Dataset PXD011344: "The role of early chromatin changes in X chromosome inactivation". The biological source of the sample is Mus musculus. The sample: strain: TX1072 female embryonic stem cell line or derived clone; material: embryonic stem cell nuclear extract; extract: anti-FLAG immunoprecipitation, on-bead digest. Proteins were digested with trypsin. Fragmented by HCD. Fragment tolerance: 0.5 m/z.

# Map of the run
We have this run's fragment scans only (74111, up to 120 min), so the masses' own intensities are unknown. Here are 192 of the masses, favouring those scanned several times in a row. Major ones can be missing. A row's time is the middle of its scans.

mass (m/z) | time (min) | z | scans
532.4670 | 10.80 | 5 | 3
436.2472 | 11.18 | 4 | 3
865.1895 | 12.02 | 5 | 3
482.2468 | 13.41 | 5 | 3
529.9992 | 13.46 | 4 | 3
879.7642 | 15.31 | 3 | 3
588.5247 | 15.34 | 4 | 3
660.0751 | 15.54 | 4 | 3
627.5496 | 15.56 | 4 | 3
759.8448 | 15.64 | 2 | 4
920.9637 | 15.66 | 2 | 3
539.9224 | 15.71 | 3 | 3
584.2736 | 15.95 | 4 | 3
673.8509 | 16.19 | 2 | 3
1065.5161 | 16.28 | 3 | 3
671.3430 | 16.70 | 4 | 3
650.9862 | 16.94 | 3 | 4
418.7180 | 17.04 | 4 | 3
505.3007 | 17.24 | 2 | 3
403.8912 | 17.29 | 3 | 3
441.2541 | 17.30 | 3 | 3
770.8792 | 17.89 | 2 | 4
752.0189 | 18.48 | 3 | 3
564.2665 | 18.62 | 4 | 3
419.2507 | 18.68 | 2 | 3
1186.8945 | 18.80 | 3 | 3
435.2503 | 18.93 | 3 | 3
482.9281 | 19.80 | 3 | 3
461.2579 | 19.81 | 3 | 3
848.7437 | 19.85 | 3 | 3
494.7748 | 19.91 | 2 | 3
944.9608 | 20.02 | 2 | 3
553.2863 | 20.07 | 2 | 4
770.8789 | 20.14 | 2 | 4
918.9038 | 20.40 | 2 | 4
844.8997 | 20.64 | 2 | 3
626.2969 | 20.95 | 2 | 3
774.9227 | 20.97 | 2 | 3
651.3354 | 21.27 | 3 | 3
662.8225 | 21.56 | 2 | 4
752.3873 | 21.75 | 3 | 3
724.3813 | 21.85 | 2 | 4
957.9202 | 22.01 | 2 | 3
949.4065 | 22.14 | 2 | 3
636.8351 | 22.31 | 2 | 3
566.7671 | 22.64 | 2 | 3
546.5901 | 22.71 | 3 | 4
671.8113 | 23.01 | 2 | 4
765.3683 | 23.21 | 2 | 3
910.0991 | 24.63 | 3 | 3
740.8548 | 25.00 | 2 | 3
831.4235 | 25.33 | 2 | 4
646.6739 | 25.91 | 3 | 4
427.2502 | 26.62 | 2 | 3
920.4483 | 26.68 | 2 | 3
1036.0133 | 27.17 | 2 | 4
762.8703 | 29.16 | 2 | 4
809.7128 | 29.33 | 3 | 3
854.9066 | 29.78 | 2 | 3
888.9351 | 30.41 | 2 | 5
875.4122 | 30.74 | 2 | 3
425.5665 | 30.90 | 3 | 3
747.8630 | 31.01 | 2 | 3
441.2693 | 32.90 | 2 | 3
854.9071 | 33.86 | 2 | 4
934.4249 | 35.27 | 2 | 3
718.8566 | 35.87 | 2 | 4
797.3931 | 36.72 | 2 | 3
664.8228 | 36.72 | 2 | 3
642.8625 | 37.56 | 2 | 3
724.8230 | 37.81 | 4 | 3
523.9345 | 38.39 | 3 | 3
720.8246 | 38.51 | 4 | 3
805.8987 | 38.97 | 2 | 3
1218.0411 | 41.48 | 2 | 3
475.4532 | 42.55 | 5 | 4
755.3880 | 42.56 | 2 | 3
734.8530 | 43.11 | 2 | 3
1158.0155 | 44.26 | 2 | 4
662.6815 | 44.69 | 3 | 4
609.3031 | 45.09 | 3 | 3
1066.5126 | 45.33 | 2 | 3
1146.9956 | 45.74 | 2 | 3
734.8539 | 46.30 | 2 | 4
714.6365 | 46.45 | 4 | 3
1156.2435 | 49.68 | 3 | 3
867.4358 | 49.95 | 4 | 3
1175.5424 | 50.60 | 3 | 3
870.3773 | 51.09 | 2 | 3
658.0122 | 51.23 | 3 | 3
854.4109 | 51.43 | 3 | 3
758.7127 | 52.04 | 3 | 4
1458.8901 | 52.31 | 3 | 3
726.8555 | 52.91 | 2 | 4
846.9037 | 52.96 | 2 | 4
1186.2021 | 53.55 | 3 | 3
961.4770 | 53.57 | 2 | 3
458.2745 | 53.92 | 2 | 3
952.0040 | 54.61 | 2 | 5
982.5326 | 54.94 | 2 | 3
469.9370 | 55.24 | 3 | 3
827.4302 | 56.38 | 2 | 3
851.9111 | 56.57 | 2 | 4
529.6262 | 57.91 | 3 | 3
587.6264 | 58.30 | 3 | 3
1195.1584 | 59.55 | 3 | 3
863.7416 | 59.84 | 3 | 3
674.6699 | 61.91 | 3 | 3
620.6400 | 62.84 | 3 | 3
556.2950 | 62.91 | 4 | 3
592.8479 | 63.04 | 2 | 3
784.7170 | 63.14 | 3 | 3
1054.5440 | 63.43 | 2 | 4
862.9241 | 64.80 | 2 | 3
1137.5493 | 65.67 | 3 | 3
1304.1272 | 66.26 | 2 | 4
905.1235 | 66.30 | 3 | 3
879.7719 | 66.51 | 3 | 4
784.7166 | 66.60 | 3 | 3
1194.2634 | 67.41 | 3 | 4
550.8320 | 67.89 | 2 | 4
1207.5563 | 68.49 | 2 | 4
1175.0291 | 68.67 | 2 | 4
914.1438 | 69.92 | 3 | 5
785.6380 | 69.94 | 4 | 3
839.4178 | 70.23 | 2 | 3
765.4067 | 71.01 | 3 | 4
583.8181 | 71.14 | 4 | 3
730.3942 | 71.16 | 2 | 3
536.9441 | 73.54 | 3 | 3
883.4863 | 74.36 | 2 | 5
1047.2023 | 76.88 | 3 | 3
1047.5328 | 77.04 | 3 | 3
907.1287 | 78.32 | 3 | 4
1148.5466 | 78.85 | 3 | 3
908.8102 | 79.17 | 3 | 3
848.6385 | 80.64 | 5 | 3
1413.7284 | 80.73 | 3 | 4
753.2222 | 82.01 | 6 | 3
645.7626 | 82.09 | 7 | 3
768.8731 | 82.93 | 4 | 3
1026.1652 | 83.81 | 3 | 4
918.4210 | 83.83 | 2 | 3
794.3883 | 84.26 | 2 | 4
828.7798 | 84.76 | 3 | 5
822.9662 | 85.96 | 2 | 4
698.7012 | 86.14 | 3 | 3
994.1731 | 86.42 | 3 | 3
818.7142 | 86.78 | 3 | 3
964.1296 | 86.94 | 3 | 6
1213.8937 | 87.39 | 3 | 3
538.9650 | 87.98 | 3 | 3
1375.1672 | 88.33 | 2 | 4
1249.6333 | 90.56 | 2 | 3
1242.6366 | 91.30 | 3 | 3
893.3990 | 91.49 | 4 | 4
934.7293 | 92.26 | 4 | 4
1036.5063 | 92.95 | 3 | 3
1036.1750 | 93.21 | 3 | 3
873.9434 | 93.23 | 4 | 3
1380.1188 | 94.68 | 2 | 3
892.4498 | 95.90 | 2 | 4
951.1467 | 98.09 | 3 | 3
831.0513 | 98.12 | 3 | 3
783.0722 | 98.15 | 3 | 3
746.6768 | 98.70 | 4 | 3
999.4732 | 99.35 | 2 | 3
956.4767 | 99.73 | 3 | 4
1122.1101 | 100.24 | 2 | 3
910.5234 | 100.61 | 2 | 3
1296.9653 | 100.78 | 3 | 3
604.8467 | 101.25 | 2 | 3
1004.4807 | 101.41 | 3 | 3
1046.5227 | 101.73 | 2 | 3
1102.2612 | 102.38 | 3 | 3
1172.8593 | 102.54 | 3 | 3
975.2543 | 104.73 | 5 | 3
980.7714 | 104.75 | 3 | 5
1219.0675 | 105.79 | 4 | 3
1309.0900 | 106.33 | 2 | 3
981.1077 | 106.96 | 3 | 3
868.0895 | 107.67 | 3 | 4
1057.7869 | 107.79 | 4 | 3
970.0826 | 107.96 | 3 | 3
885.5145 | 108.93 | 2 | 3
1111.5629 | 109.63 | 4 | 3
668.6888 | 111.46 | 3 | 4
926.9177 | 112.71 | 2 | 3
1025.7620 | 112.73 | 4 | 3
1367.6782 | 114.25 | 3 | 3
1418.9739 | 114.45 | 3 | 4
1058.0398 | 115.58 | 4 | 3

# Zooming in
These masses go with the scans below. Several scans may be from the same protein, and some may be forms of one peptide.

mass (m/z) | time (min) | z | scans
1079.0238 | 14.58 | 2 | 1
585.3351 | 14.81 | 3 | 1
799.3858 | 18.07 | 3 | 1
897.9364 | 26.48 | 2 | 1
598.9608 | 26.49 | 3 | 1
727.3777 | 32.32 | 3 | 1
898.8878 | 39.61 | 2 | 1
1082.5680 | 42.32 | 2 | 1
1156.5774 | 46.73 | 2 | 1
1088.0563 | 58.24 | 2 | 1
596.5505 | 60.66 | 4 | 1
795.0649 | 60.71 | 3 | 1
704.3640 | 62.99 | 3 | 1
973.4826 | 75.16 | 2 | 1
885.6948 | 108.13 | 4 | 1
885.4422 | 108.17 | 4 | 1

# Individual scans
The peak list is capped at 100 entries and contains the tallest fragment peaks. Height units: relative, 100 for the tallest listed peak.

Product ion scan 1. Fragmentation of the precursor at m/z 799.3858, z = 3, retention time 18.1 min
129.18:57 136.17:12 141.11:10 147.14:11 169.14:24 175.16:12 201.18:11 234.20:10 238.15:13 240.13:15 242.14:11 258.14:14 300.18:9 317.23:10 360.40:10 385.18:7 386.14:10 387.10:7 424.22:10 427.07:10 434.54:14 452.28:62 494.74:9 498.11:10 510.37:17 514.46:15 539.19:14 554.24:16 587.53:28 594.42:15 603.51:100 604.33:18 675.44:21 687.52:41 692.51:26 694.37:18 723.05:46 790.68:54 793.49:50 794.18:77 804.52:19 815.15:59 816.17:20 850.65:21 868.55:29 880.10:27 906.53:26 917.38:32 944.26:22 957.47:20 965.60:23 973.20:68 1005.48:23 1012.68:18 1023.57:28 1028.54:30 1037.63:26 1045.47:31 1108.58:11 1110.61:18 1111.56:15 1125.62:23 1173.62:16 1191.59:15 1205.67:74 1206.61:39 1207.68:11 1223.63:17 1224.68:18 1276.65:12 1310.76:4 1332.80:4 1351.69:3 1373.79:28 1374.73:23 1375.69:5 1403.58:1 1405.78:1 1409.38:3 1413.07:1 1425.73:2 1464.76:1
Sequences that fit:
* KSTC[+31.9898]SSAAPSAPAPAMTISENKSK: 90%
Assignments: 129.18 = y1-H2O; 147.14 = y1; 234.20 = y2; 317.23 = b3; 424.22 = a4 or b9-H2O^2; 452.28 = b4; 539.19 = b5; 603.51 = y11^2; 675.44 = y6-NH3; 687.52 = y13^2; 692.51 = y6; 694.37 = y21^3; 723.05 = y14^2; 793.49 = prec-H2O^3; 815.15 = y16^2; 850.65 = y17^2; 906.53 = y8; 973.20 = y20^2; 1005.48 = b11-H2O; 1023.57 = b11; 1037.63 = y9; 1108.58 = y10; 1125.62 = b23^2 or y23-H2O^2; 1173.62 = b13-H2O; 1191.59 = b13; 1205.67 = y11; 1206.61 = y11 M+1; 1276.65 = y12; 1373.79 = y13; 1374.73 = y13 M+1

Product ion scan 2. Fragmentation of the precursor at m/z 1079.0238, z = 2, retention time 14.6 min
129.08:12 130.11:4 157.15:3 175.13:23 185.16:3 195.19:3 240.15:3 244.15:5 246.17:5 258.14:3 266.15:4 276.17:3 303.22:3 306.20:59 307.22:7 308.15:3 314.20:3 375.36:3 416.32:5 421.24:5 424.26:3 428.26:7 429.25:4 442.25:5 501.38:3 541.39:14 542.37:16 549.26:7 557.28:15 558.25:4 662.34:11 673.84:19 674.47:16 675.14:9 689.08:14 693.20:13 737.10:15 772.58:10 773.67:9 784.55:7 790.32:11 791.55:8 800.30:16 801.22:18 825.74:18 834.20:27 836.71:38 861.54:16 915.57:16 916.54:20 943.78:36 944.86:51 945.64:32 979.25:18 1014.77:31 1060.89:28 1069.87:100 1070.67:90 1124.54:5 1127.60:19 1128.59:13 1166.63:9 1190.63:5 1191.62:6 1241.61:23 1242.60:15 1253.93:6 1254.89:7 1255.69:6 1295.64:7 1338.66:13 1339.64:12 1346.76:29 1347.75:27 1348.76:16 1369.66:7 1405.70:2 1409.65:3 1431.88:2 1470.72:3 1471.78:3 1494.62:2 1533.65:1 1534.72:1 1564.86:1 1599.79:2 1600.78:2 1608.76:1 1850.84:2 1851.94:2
Sequences that fit:
* KALEDETKNHEAQIQDMR selected as M+1: 90%
Assignments: 157.15 = y1-H2O; 175.13 = y1; 306.20 = y2; 421.24 = y3; 424.26 = b4-H2O; 442.25 = b4; 549.26 = y4; 557.28 = b5; 558.25 = b5 M+1; 662.34 = y5; 790.32 = y6; 800.30 = y13^2; 861.54 = y7; 915.57 = b8; 979.25 = y16^2; 1014.77 = y17^2; 1069.87 = prec-H2O^2; 1127.60 = y9; 1128.59 = y9 M+1; 1166.63 = b10; 1241.61 = y10; 1242.60 = y10 M+1; 1295.64 = b11; 1369.66 = y11; 1470.72 = y12; 1471.78 = y12 M+1; 1599.79 = y13; 1600.78 = y13 M+1; 1850.84 = b16; 1851.94 = b16 M+1

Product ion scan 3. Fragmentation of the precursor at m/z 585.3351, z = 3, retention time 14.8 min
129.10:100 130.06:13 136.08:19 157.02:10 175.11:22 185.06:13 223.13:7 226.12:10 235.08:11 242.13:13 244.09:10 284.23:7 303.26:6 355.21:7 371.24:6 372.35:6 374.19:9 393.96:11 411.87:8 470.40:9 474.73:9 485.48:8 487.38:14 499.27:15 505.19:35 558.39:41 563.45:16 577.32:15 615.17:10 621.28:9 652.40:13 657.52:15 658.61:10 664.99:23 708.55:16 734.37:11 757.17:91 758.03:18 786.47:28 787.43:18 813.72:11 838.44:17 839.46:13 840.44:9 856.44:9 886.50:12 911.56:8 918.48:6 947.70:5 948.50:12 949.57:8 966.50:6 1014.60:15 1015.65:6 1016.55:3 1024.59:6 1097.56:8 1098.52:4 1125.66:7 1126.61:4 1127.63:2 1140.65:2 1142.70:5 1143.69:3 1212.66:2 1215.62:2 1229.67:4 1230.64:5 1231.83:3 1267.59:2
Sequences that fit:
* KLPSVSQGANDVALAKR: 99%
Assignments: 175.11 = y1; 242.13 = b2; 303.26 = y2; 374.19 = y3; 470.40 = y9-H2O^2 or y4-NH3; 487.38 = y4; 505.19 = y15^3; 558.39 = y5; 615.17 = y12^2; 657.52 = y6; 664.99 = y13^2; 708.55 = y14^2; 757.17 = y15^2; 813.72 = y16^2; 886.50 = y8; 1014.60 = y10; 1015.65 = y10 M+1; 1097.56 = b11; 1098.52 = b11 M+1; 1125.66 = y11-NH3; 1126.61 = y11-NH3 M+1; 1142.70 = y11; 1143.69 = y11 M+1; 1229.67 = y12; 1267.59 = b13

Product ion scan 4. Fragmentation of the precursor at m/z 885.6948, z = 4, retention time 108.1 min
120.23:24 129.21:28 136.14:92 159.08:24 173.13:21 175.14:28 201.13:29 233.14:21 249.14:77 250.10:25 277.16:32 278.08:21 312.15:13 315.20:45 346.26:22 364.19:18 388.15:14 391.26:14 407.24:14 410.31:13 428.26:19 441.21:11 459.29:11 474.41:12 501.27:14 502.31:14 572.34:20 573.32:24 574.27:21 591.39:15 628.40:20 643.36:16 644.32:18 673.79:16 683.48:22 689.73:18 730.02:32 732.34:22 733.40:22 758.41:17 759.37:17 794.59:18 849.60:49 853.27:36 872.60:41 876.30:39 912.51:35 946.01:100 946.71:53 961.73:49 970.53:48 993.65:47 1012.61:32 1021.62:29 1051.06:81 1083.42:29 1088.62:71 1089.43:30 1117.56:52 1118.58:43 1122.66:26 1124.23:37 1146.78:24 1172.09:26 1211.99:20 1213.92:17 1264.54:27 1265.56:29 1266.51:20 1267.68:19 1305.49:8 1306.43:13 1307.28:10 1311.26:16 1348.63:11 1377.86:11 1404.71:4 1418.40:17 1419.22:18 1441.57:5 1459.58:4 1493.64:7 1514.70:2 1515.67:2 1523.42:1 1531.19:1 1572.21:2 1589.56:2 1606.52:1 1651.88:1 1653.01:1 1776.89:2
Sequences that fit:
* YLSINIPQGGKDMSIQSTLDLFFSAEELEHR selected as M+1: 98%
Assignments: 120.23 = imm. F; 136.14 = imm. Y; 175.14 = y1; 249.14 = a2; 277.16 = b2; 312.15 = y2; 346.26 = b3-H2O; 364.19 = b3; 441.21 = y3; 459.29 = b4-H2O; 573.32 = b5-H2O; 591.39 = b5; 644.32 = b12^2; 683.48 = y5; 912.51 = b8-NH3; 946.01 = y25^3; 961.73 = y16^2; 970.53 = y8; 1021.62 = y27^3; 1088.62 = y29^3; 1117.56 = y9; 1118.58 = y9 M+1; 1211.99 = b22^2; 1264.54 = y10; 1305.49 = y23^2; 1377.86 = y11; 1418.40 = y25^2; 1493.64 = b27^2

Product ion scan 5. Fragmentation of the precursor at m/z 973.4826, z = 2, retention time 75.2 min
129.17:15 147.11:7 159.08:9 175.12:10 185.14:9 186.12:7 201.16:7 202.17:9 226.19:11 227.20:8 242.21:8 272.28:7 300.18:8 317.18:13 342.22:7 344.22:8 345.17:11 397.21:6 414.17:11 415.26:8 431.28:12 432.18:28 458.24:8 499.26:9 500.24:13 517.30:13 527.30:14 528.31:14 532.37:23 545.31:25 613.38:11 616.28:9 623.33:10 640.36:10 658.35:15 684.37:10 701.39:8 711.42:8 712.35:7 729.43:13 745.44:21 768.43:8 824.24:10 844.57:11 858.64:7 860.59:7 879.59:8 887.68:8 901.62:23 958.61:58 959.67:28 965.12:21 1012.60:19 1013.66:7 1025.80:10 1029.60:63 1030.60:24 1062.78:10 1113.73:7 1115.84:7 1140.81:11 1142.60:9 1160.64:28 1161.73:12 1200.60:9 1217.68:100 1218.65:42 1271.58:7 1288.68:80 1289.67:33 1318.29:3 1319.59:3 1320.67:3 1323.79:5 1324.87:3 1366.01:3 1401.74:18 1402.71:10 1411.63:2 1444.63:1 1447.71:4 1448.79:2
Sequences that fit:
* SNDDLLAGMAGGVNVTNGIK: 99%
Assignments: 129.17 = y1-H2O; 147.11 = y1; 185.14 = b2-NH3; 202.17 = b2; 242.21 = y2-H2O; 300.18 = b3-NH3 or y3-NH3; 317.18 = b3 or y3; 414.17 = b4-H2O; 431.28 = y4; 432.18 = b4; 517.30 = a5; 527.30 = b5-H2O; 532.37 = y5; 545.31 = b5; 613.38 = y6-H2O; 640.36 = b6-H2O; 658.35 = b6; 701.39 = a7 or y15^2; 711.42 = b7-H2O; 729.43 = b7; 745.44 = y7; 768.43 = b8-H2O; 844.57 = y8; 901.62 = y9; 958.61 = y10; 959.67 = y10 M+1; 1012.60 = y11-NH3; 1013.66 = y11-NH3 M+1; 1029.60 = y11; 1030.60 = y11 M+1; 1142.60 = y12-H2O; 1160.64 = y12; 1161.73 = y12 M+1; 1217.68 = y13; 1218.65 = y13 M+1; 1288.68 = y14; 1289.67 = y14 M+1; 1401.74 = y15; 1402.71 = y15 M+1

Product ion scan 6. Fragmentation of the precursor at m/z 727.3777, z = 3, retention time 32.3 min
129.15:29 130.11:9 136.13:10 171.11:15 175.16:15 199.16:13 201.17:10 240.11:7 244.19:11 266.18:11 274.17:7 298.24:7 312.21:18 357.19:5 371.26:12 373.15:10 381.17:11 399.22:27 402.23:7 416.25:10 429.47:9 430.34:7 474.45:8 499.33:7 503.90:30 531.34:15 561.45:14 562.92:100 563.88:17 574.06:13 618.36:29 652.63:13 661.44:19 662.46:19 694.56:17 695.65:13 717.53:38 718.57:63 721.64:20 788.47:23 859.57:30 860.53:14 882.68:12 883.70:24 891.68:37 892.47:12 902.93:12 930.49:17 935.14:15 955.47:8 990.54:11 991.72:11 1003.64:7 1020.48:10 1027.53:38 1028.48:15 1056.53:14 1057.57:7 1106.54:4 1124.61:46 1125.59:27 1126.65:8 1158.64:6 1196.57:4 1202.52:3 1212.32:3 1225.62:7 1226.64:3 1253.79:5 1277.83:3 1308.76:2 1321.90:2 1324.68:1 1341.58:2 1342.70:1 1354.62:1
Sequences that fit:
* TPLSPSPM[+15.9949]KTPPAAAVSPMQR: 99%
Assignments: 171.11 = a2; 175.16 = y1; 199.16 = b2; 266.18 = y4^2; 312.21 = b3; 371.26 = a4; 381.17 = b4-H2O; 399.22 = b4; 416.25 = y3-H2O; 531.34 = y4; 562.92 = y11^2; 618.36 = y5; 661.44 = b13^2 or y19^3; 662.46 = b7-H2O; 717.53 = y6; 721.64 = prec-H2O^3; 788.47 = y7; 859.57 = y8; 860.53 = y8 M+1; 882.68 = y17-H2O^2; 891.68 = y17^2; 930.49 = y9; 935.14 = y18^2; 955.47 = b9; 1003.64 = b20^2; 1027.53 = y10; 1028.48 = y10 M+1; 1056.53 = b10; 1057.57 = b10 M+1; 1106.54 = y11-H2O; 1124.61 = y11; 1125.59 = y11 M+1; 1225.62 = y12; 1226.64 = y12 M+1; 1321.90 = b13

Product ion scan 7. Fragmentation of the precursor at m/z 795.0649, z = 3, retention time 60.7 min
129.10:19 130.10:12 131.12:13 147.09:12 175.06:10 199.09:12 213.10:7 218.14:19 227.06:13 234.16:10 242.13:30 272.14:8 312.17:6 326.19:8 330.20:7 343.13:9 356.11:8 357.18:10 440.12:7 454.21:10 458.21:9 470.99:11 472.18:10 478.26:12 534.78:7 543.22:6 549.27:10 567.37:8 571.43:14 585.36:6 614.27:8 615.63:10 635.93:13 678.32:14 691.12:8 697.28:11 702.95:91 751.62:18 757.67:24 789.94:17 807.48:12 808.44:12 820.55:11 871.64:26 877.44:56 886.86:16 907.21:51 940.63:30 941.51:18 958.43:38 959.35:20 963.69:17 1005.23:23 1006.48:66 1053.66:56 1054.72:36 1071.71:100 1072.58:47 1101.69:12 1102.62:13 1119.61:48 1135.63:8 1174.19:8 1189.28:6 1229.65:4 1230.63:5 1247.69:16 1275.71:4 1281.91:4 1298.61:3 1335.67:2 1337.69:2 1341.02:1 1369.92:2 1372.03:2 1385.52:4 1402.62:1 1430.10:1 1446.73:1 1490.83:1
Sequences that fit:
* LQDTIAKVEDEYRAFQEEAK: 99%
Assignments: 129.10 = y1-H2O; 147.09 = y1; 218.14 = y2; 242.13 = b2; 330.20 = y3-NH3; 357.18 = b3; 440.12 = b4-H2O; 458.21 = b4; 571.43 = b5; 635.93 = y10^2; 751.62 = y6 or y19-H2O^3; 757.67 = y19^3 or y12^2; 807.48 = y13^2; 871.64 = y14^2; 907.21 = y15^2; 963.69 = y16^2; 1005.23 = y17-H2O^2; 1071.71 = y18^2; 1135.63 = y19^2; 1385.52 = y11

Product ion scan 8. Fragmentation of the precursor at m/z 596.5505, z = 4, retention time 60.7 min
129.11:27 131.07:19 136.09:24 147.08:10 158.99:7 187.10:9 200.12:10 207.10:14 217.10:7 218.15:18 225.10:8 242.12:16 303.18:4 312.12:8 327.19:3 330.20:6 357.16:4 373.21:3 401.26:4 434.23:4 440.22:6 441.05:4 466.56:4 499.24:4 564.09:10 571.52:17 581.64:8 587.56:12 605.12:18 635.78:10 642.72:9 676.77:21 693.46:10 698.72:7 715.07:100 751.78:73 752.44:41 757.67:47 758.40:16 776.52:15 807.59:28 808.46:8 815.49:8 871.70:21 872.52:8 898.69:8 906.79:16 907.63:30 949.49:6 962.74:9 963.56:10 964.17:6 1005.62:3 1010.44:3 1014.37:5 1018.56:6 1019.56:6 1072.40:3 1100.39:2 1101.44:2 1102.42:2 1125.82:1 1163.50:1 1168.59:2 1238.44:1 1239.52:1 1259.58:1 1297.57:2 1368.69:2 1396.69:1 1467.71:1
Same neutral mass as scan 7, at another charge and at about the same time. The peaks in common include scan 7's b3, y1, y2, y10^2, y13^2, y14^2, y15^2 and y16^2.
Sequences that fit:
* LQDTIAKVEDEYRAFQEEAK: 99%
Assignments: 129.11 = y1-H2O; 136.09 = imm. Y; 147.08 = y1; 200.12 = y2-H2O; 218.15 = y2; 225.10 = b2-NH3; 242.12 = b2; 330.20 = y3-NH3; 357.16 = b3; 440.22 = b4-H2O; 571.52 = b5 or y9^2; 581.64 = y14^3; 605.12 = y15^3; 635.78 = y10^2; 642.72 = y16^3 or b6; 676.77 = y17^3; 693.46 = y11^2; 715.07 = y18^3; 751.78 = y6 or y19-H2O^3; 752.44 = b7-H2O; 757.67 = y19^3 or y12^2; 807.59 = y13^2; 871.70 = y14^2; 906.79 = y15^2; 963.56 = y16^2; 1014.37 = y17^2; 1368.69 = y11-NH3

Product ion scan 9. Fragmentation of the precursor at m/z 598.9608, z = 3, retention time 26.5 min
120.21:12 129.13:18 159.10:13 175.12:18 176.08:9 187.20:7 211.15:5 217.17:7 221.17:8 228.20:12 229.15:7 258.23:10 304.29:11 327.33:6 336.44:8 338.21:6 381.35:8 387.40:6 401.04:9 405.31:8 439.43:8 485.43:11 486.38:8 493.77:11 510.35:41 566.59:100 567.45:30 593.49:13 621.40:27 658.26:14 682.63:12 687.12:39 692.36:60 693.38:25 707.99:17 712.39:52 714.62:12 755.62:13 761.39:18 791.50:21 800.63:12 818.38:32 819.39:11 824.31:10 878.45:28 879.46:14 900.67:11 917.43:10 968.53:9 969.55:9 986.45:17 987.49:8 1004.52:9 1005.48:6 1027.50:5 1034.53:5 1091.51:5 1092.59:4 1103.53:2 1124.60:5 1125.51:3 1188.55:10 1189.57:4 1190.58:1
Sequences that fit:
* KGSSGNASEVSVACLTER: 99%
Assignments: 175.12 = y1; 304.29 = y2; 405.31 = y3; 493.77 = b11-H2O^2; 621.40 = y5; 687.12 = b15-H2O^2; 692.36 = y6; 693.38 = y6 M+1; 791.50 = y7; 818.38 = b9; 819.39 = b9 M+1; 878.45 = y8; 879.46 = y8 M+1; 917.43 = b10; 986.45 = b11-H2O; 1004.52 = b11; 1005.48 = b11 M+1; 1103.53 = b12

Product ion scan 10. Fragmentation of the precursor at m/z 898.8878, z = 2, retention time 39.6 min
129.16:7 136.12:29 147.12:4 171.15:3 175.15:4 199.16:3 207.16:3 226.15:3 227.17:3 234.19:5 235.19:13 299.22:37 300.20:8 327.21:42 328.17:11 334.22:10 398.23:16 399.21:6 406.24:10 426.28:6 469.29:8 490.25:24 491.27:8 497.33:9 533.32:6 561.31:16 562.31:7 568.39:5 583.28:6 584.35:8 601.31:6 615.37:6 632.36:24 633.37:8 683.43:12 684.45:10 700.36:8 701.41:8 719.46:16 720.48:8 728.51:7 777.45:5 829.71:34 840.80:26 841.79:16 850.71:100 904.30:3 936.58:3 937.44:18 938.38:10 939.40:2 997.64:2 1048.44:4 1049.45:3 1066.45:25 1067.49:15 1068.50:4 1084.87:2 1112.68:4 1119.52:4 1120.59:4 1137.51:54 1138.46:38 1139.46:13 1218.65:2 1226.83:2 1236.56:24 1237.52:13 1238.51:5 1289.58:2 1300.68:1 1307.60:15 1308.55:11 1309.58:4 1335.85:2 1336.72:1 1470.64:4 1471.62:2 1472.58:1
Sequences that fit:
* YYYAVAECDSPETASK: 99%
Assignments: 129.16 = y1-H2O; 147.12 = y1; 234.19 = y2; 299.22 = a2; 327.21 = b2; 406.24 = y4; 469.29 = y9^2; 490.25 = b3; 491.27 = b3 M+1; 533.32 = a4; 561.31 = b4; 562.31 = b4 M+1; 615.37 = y6-NH3; 632.36 = y6; 633.37 = y6 M+1; 719.46 = y7; 720.48 = y7 M+1; 937.44 = y9; 938.38 = y9 M+1; 1048.44 = y10-H2O; 1066.45 = y10; 1067.49 = y10 M+1; 1119.52 = y11-H2O; 1137.51 = y11; 1138.46 = y11 M+1; 1218.65 = y12-H2O; 1236.56 = y12; 1237.52 = y12 M+1; 1289.58 = y13-H2O; 1307.60 = y13; 1308.55 = y13 M+1; 1470.64 = y14; 1471.62 = y14 M+1

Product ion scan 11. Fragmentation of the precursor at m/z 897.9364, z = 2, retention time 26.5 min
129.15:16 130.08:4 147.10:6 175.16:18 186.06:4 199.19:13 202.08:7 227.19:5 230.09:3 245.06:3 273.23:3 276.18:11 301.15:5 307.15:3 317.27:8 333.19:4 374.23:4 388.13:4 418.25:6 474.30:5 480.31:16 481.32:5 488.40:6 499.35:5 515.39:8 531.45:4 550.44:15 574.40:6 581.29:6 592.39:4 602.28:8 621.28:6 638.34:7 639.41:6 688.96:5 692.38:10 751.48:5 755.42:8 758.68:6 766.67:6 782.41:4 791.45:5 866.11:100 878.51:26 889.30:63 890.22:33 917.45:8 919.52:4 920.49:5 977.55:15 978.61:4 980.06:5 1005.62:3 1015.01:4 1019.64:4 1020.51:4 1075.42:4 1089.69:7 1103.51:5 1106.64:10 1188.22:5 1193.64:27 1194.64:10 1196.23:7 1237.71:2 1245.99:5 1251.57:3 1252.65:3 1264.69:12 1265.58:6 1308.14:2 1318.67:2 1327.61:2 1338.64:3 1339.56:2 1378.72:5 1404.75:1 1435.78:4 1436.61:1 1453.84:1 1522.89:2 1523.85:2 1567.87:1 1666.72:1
The same neutral mass as scan 9, in a different charge state and at about the same time. Recurring here: that scan's b10, b12, y1, y5, y6, y7 and y8.
Sequences that fit:
* KGSSGNASEVSVACLTER: 99%
Assignments: 175.16 = y1; 186.06 = b2; 273.23 = b3; 388.13 = y3-NH3; 480.31 = y9-H2O^2; 574.40 = a7; 602.28 = b7; 621.28 = y5; 692.38 = y6; 791.45 = y7; 878.51 = y8; 889.30 = prec-H2O^2; 917.45 = b10; 977.55 = y9; 978.61 = y9 M+1; 1103.51 = b12; 1106.64 = y10; 1193.64 = y11; 1194.64 = y11 M+1; 1264.69 = y12; 1265.58 = y12 M+1; 1378.72 = y13; 1435.78 = y14; 1436.61 = y14 M+1; 1522.89 = y15; 1523.85 = y15 M+1

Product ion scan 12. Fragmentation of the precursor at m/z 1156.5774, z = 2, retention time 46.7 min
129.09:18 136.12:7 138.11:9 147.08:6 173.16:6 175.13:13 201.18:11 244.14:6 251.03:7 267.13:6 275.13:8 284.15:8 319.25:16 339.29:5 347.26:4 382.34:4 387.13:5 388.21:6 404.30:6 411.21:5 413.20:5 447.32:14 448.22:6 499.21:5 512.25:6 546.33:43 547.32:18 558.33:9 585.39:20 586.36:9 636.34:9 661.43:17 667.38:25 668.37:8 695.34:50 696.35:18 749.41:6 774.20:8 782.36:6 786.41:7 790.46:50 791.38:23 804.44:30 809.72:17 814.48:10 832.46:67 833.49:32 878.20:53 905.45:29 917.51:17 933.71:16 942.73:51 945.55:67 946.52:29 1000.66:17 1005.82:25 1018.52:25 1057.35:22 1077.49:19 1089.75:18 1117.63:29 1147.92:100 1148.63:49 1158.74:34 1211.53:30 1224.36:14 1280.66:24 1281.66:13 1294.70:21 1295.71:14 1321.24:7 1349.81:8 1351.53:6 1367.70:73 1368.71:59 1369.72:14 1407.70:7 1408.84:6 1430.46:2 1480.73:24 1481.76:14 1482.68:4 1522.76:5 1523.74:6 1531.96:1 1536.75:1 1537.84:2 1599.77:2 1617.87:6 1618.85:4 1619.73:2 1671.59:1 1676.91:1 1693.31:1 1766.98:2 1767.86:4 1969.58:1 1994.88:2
Sequences that fit:
* SLLDEHHISYVIDEDVKSGR: 99%
Assignments: 136.12 = imm. Y; 173.16 = a2; 175.13 = y1; 201.18 = b2; 319.25 = y3; 411.21 = b4-H2O; 447.32 = y4; 546.33 = y5; 547.32 = y5 M+1; 558.33 = b5; 661.43 = y6; 667.38 = a6; 695.34 = b6; 696.35 = b6 M+1; 790.46 = y7; 791.38 = y7 M+1; 804.44 = a7; 809.72 = y14^2; 814.48 = b7-H2O; 832.46 = b7; 833.49 = b7 M+1; 878.20 = y15^2; 905.45 = y8; 917.51 = a8; 933.71 = b16^2 or y16-H2O^2; 942.73 = y16^2; 945.55 = b8; 946.52 = b8 M+1; 1018.52 = y9; 1117.63 = y10; 1147.92 = prec-H2O^2; 1280.66 = y11; 1281.66 = y11 M+1; 1294.70 = b11; 1295.71 = b11 M+1; 1349.81 = y12-H2O; 1367.70 = y12; 1368.71 = y12 M+1; 1407.70 = b12; 1408.84 = b12 M+1; 1480.73 = y13; 1481.76 = y13 M+1; 1522.76 = b13; 1523.74 = b13 M+1; 1599.77 = y14-H2O; 1617.87 = y14; 1618.85 = y14 M+1; 1766.98 = b15

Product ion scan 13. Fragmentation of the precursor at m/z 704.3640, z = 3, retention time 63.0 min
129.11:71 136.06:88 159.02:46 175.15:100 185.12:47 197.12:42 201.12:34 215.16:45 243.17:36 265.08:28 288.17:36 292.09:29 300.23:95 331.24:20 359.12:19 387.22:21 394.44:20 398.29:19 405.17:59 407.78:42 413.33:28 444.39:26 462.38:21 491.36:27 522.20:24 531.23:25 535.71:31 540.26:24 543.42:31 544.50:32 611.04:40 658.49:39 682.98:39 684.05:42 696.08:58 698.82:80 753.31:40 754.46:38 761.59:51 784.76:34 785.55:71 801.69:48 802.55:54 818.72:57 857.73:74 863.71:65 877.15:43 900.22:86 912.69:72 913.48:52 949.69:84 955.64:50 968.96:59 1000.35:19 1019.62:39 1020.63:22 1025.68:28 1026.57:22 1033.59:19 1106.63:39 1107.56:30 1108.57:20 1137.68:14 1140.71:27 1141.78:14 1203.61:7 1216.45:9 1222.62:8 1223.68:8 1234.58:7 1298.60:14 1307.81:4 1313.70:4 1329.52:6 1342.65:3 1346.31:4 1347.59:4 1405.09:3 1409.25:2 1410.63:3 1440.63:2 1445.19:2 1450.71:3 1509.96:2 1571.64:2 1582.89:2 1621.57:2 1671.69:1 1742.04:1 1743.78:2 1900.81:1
Sequences that fit:
* GRVYNYMNAVERDLAALR: 99%
Assignments: 136.06 = imm. Y; 175.15 = y1; 288.17 = y2; 359.12 = y3; 407.78 = y7^2; 413.33 = y4-NH3; 522.20 = y9^2; 535.71 = b9^2; 543.42 = y5; 658.49 = y6; 753.31 = b6; 761.59 = y13^2; 784.76 = b13^2; 818.72 = y14^2; 877.15 = b15^2; 900.22 = y15^2; 912.69 = b16^2; 949.69 = y16^2; 968.96 = b17^2

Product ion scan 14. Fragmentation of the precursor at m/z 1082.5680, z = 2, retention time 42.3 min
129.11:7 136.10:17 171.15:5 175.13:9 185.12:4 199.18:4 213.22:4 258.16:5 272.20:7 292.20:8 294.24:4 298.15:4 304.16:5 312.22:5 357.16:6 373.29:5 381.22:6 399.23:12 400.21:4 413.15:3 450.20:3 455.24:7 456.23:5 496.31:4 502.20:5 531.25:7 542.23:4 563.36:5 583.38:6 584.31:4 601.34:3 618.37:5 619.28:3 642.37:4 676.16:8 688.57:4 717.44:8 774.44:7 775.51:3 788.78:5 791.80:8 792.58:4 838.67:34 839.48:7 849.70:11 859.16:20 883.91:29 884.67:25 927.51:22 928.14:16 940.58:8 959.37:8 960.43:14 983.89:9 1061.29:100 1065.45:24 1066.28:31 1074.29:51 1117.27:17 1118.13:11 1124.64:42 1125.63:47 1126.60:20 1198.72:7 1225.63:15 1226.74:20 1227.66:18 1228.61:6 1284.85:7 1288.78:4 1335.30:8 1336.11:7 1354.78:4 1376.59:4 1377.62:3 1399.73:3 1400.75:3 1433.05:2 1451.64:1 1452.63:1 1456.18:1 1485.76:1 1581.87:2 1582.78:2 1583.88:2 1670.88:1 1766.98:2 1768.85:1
Against scan 6, this peptide measures about 15.99 Da lighter. The peaks in common include scan 6's b3, b4, y1, y4, y5, y6, y11 and y12. Moved by the same mass, divided by the ion's charge: that scan's y17^2 to 883.91.
Sequences that fit:
* TPLSPSPMKTPPAAAVSPMQR: 99%
Assignments: 171.15 = a2; 175.13 = y1; 199.18 = b2; 294.24 = b3-H2O; 312.22 = b3; 381.22 = b4-H2O; 399.23 = b4; 400.21 = b4 M+1; 496.31 = b5; 531.25 = y4; 583.38 = b6; 601.34 = y5-NH3; 618.37 = y5; 717.44 = y6; 883.91 = y17^2; 983.89 = y19^2; 1124.64 = y11; 1225.63 = y12; 1288.78 = b13-NH3; 1376.59 = b14; 1377.62 = b14 M+1; 1581.87 = y15

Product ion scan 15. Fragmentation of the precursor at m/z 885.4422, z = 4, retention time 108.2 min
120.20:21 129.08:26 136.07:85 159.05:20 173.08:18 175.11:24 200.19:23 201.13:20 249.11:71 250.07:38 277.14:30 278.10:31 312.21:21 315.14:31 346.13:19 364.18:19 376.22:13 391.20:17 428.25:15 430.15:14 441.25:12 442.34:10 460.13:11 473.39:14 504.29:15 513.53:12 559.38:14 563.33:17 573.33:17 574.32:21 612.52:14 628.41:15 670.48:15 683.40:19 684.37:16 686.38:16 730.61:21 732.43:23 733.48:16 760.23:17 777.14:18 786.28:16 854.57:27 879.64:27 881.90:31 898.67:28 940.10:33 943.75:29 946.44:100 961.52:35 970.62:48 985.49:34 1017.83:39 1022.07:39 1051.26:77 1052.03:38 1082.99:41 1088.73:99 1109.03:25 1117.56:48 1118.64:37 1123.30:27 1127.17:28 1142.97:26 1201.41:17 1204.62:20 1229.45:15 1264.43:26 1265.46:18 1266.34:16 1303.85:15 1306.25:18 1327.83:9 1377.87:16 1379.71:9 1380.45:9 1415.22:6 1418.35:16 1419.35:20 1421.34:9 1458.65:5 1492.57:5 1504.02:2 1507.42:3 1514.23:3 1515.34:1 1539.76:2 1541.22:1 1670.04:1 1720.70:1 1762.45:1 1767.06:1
Sequences that fit:
* YLSINIPQGGKDMSIQSTLDLFFSAEELEHR: 99%
Assignments: 120.20 = imm. F; 136.07 = imm. Y; 175.11 = y1; 249.11 = a2; 277.14 = b2; 312.21 = y2; 346.13 = b3-H2O; 364.18 = b3; 441.25 = y3; 559.38 = y9^2; 563.33 = a5; 573.33 = b5-H2O; 574.32 = b5-NH3; 683.40 = y5; 686.38 = b6-H2O; 961.52 = y16^2; 970.62 = y8; 1017.83 = y17^2; 1117.56 = y9; 1118.64 = y9 M+1; 1127.17 = y19^2; 1264.43 = y10; 1265.46 = y10 M+1; 1377.87 = y11; 1418.35 = y25^2; 1492.57 = y12

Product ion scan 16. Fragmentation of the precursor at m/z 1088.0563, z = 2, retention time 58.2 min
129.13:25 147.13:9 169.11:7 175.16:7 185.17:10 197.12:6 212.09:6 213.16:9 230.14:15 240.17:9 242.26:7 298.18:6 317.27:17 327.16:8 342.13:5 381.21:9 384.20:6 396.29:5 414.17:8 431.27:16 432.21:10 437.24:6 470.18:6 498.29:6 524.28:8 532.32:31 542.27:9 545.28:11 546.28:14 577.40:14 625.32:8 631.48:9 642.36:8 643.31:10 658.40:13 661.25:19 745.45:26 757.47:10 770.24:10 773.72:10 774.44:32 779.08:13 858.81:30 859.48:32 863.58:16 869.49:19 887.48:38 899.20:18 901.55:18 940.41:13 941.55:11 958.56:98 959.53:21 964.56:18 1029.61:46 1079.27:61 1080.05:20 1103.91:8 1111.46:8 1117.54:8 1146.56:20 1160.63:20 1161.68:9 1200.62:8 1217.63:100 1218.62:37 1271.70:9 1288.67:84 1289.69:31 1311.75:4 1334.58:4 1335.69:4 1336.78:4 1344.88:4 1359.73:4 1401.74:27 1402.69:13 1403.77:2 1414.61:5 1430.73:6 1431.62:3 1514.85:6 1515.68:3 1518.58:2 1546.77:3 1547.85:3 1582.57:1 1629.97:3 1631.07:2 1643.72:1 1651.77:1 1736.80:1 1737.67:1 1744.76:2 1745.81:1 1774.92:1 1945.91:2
Against scan 5, this peptide measures about 229.15 Da heavier. Recurring here: that scan's y5, y7, y9, y11, y12, y13, y14 and y15. Moved by the same mass: that scan's b4 to 661.25 (b6 here), b5 to 774.44 (b7 here), b6 to 887.48 (b8 here).
Sequences that fit:
* TKSNDDLLAGMAGGVNVTNGIK: 99%
Assignments: 129.13 = y1-H2O; 147.13 = y1; 212.09 = b2-H2O; 213.16 = b2-NH3; 230.14 = b2; 242.26 = y2-H2O; 317.27 = y3 or b3; 431.27 = b4 or y4; 532.32 = y5; 546.28 = b5; 631.48 = y6; 643.31 = b6-H2O; 661.25 = b6; 745.45 = y7; 757.47 = b7-NH3; 774.44 = b7; 859.48 = a8; 869.49 = b8-H2O; 887.48 = b8; 901.55 = y9; 940.41 = b9-H2O; 958.56 = y10 or b9; 964.56 = y20-H2O^2; 1029.61 = y11; 1079.27 = prec-H2O^2; 1146.56 = b11; 1160.63 = y12; 1161.68 = y12 M+1; 1217.63 = y13; 1218.62 = y13 M+1; 1271.70 = y14-NH3; 1288.67 = y14; 1289.69 = y14 M+1; 1401.74 = y15; 1402.69 = y15 M+1; 1430.73 = b15; 1431.62 = b15 M+1; 1514.85 = y16; 1515.68 = y16 M+1; 1629.97 = y17; 1631.07 = y17 M+1

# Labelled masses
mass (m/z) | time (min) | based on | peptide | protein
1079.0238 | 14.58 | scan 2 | KALEDETKNHEAQIQDMR selected as M+1 | Myh10
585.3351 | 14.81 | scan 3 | KLPSVSQGANDVALAKR | Specc1l
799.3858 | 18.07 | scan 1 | KSTC[+31.9898]SSAAPSAPAPAMTISENKSK | Specc1l
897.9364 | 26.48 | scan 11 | KGSSGNASEVSVACLTER | Specc1l
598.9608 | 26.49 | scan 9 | KGSSGNASEVSVACLTER | Specc1l
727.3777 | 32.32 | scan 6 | TPLSPSPM[+15.9949]KTPPAAAVSPMQR | Specc1l
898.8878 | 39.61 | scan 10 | YYYAVAECDSPETASK | Esf1
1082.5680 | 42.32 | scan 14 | TPLSPSPMKTPPAAAVSPMQR | Specc1l
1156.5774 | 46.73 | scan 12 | SLLDEHHISYVIDEDVKSGR | Specc1l
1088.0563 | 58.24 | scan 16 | TKSNDDLLAGMAGGVNVTNGIK | Specc1l
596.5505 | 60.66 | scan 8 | LQDTIAKVEDEYRAFQEEAK | Specc1l
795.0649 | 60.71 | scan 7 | LQDTIAKVEDEYRAFQEEAK | Specc1l
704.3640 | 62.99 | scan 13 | GRVYNYMNAVERDLAALR | Specc1l
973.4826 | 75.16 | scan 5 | SNDDLLAGMAGGVNVTNGIK | Specc1l
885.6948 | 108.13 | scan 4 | YLSINIPQGGKDMSIQSTLDLFFSAEELEHR selected as M+1 | Usp26
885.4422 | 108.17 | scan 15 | YLSINIPQGGKDMSIQSTLDLFFSAEELEHR | Usp26

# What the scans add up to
- Scans 1, 3, 5, 6, 7, 8, 9, 11, 12, 13, 14 and 16: 9 peptides of Cytospin-A (Specc1l, Q2KN98). These scans cover residues 52-73, 76-99, 137-153, 383-400, 469-488, 641-660, 806-823 and 866-886 of its 1118 residues.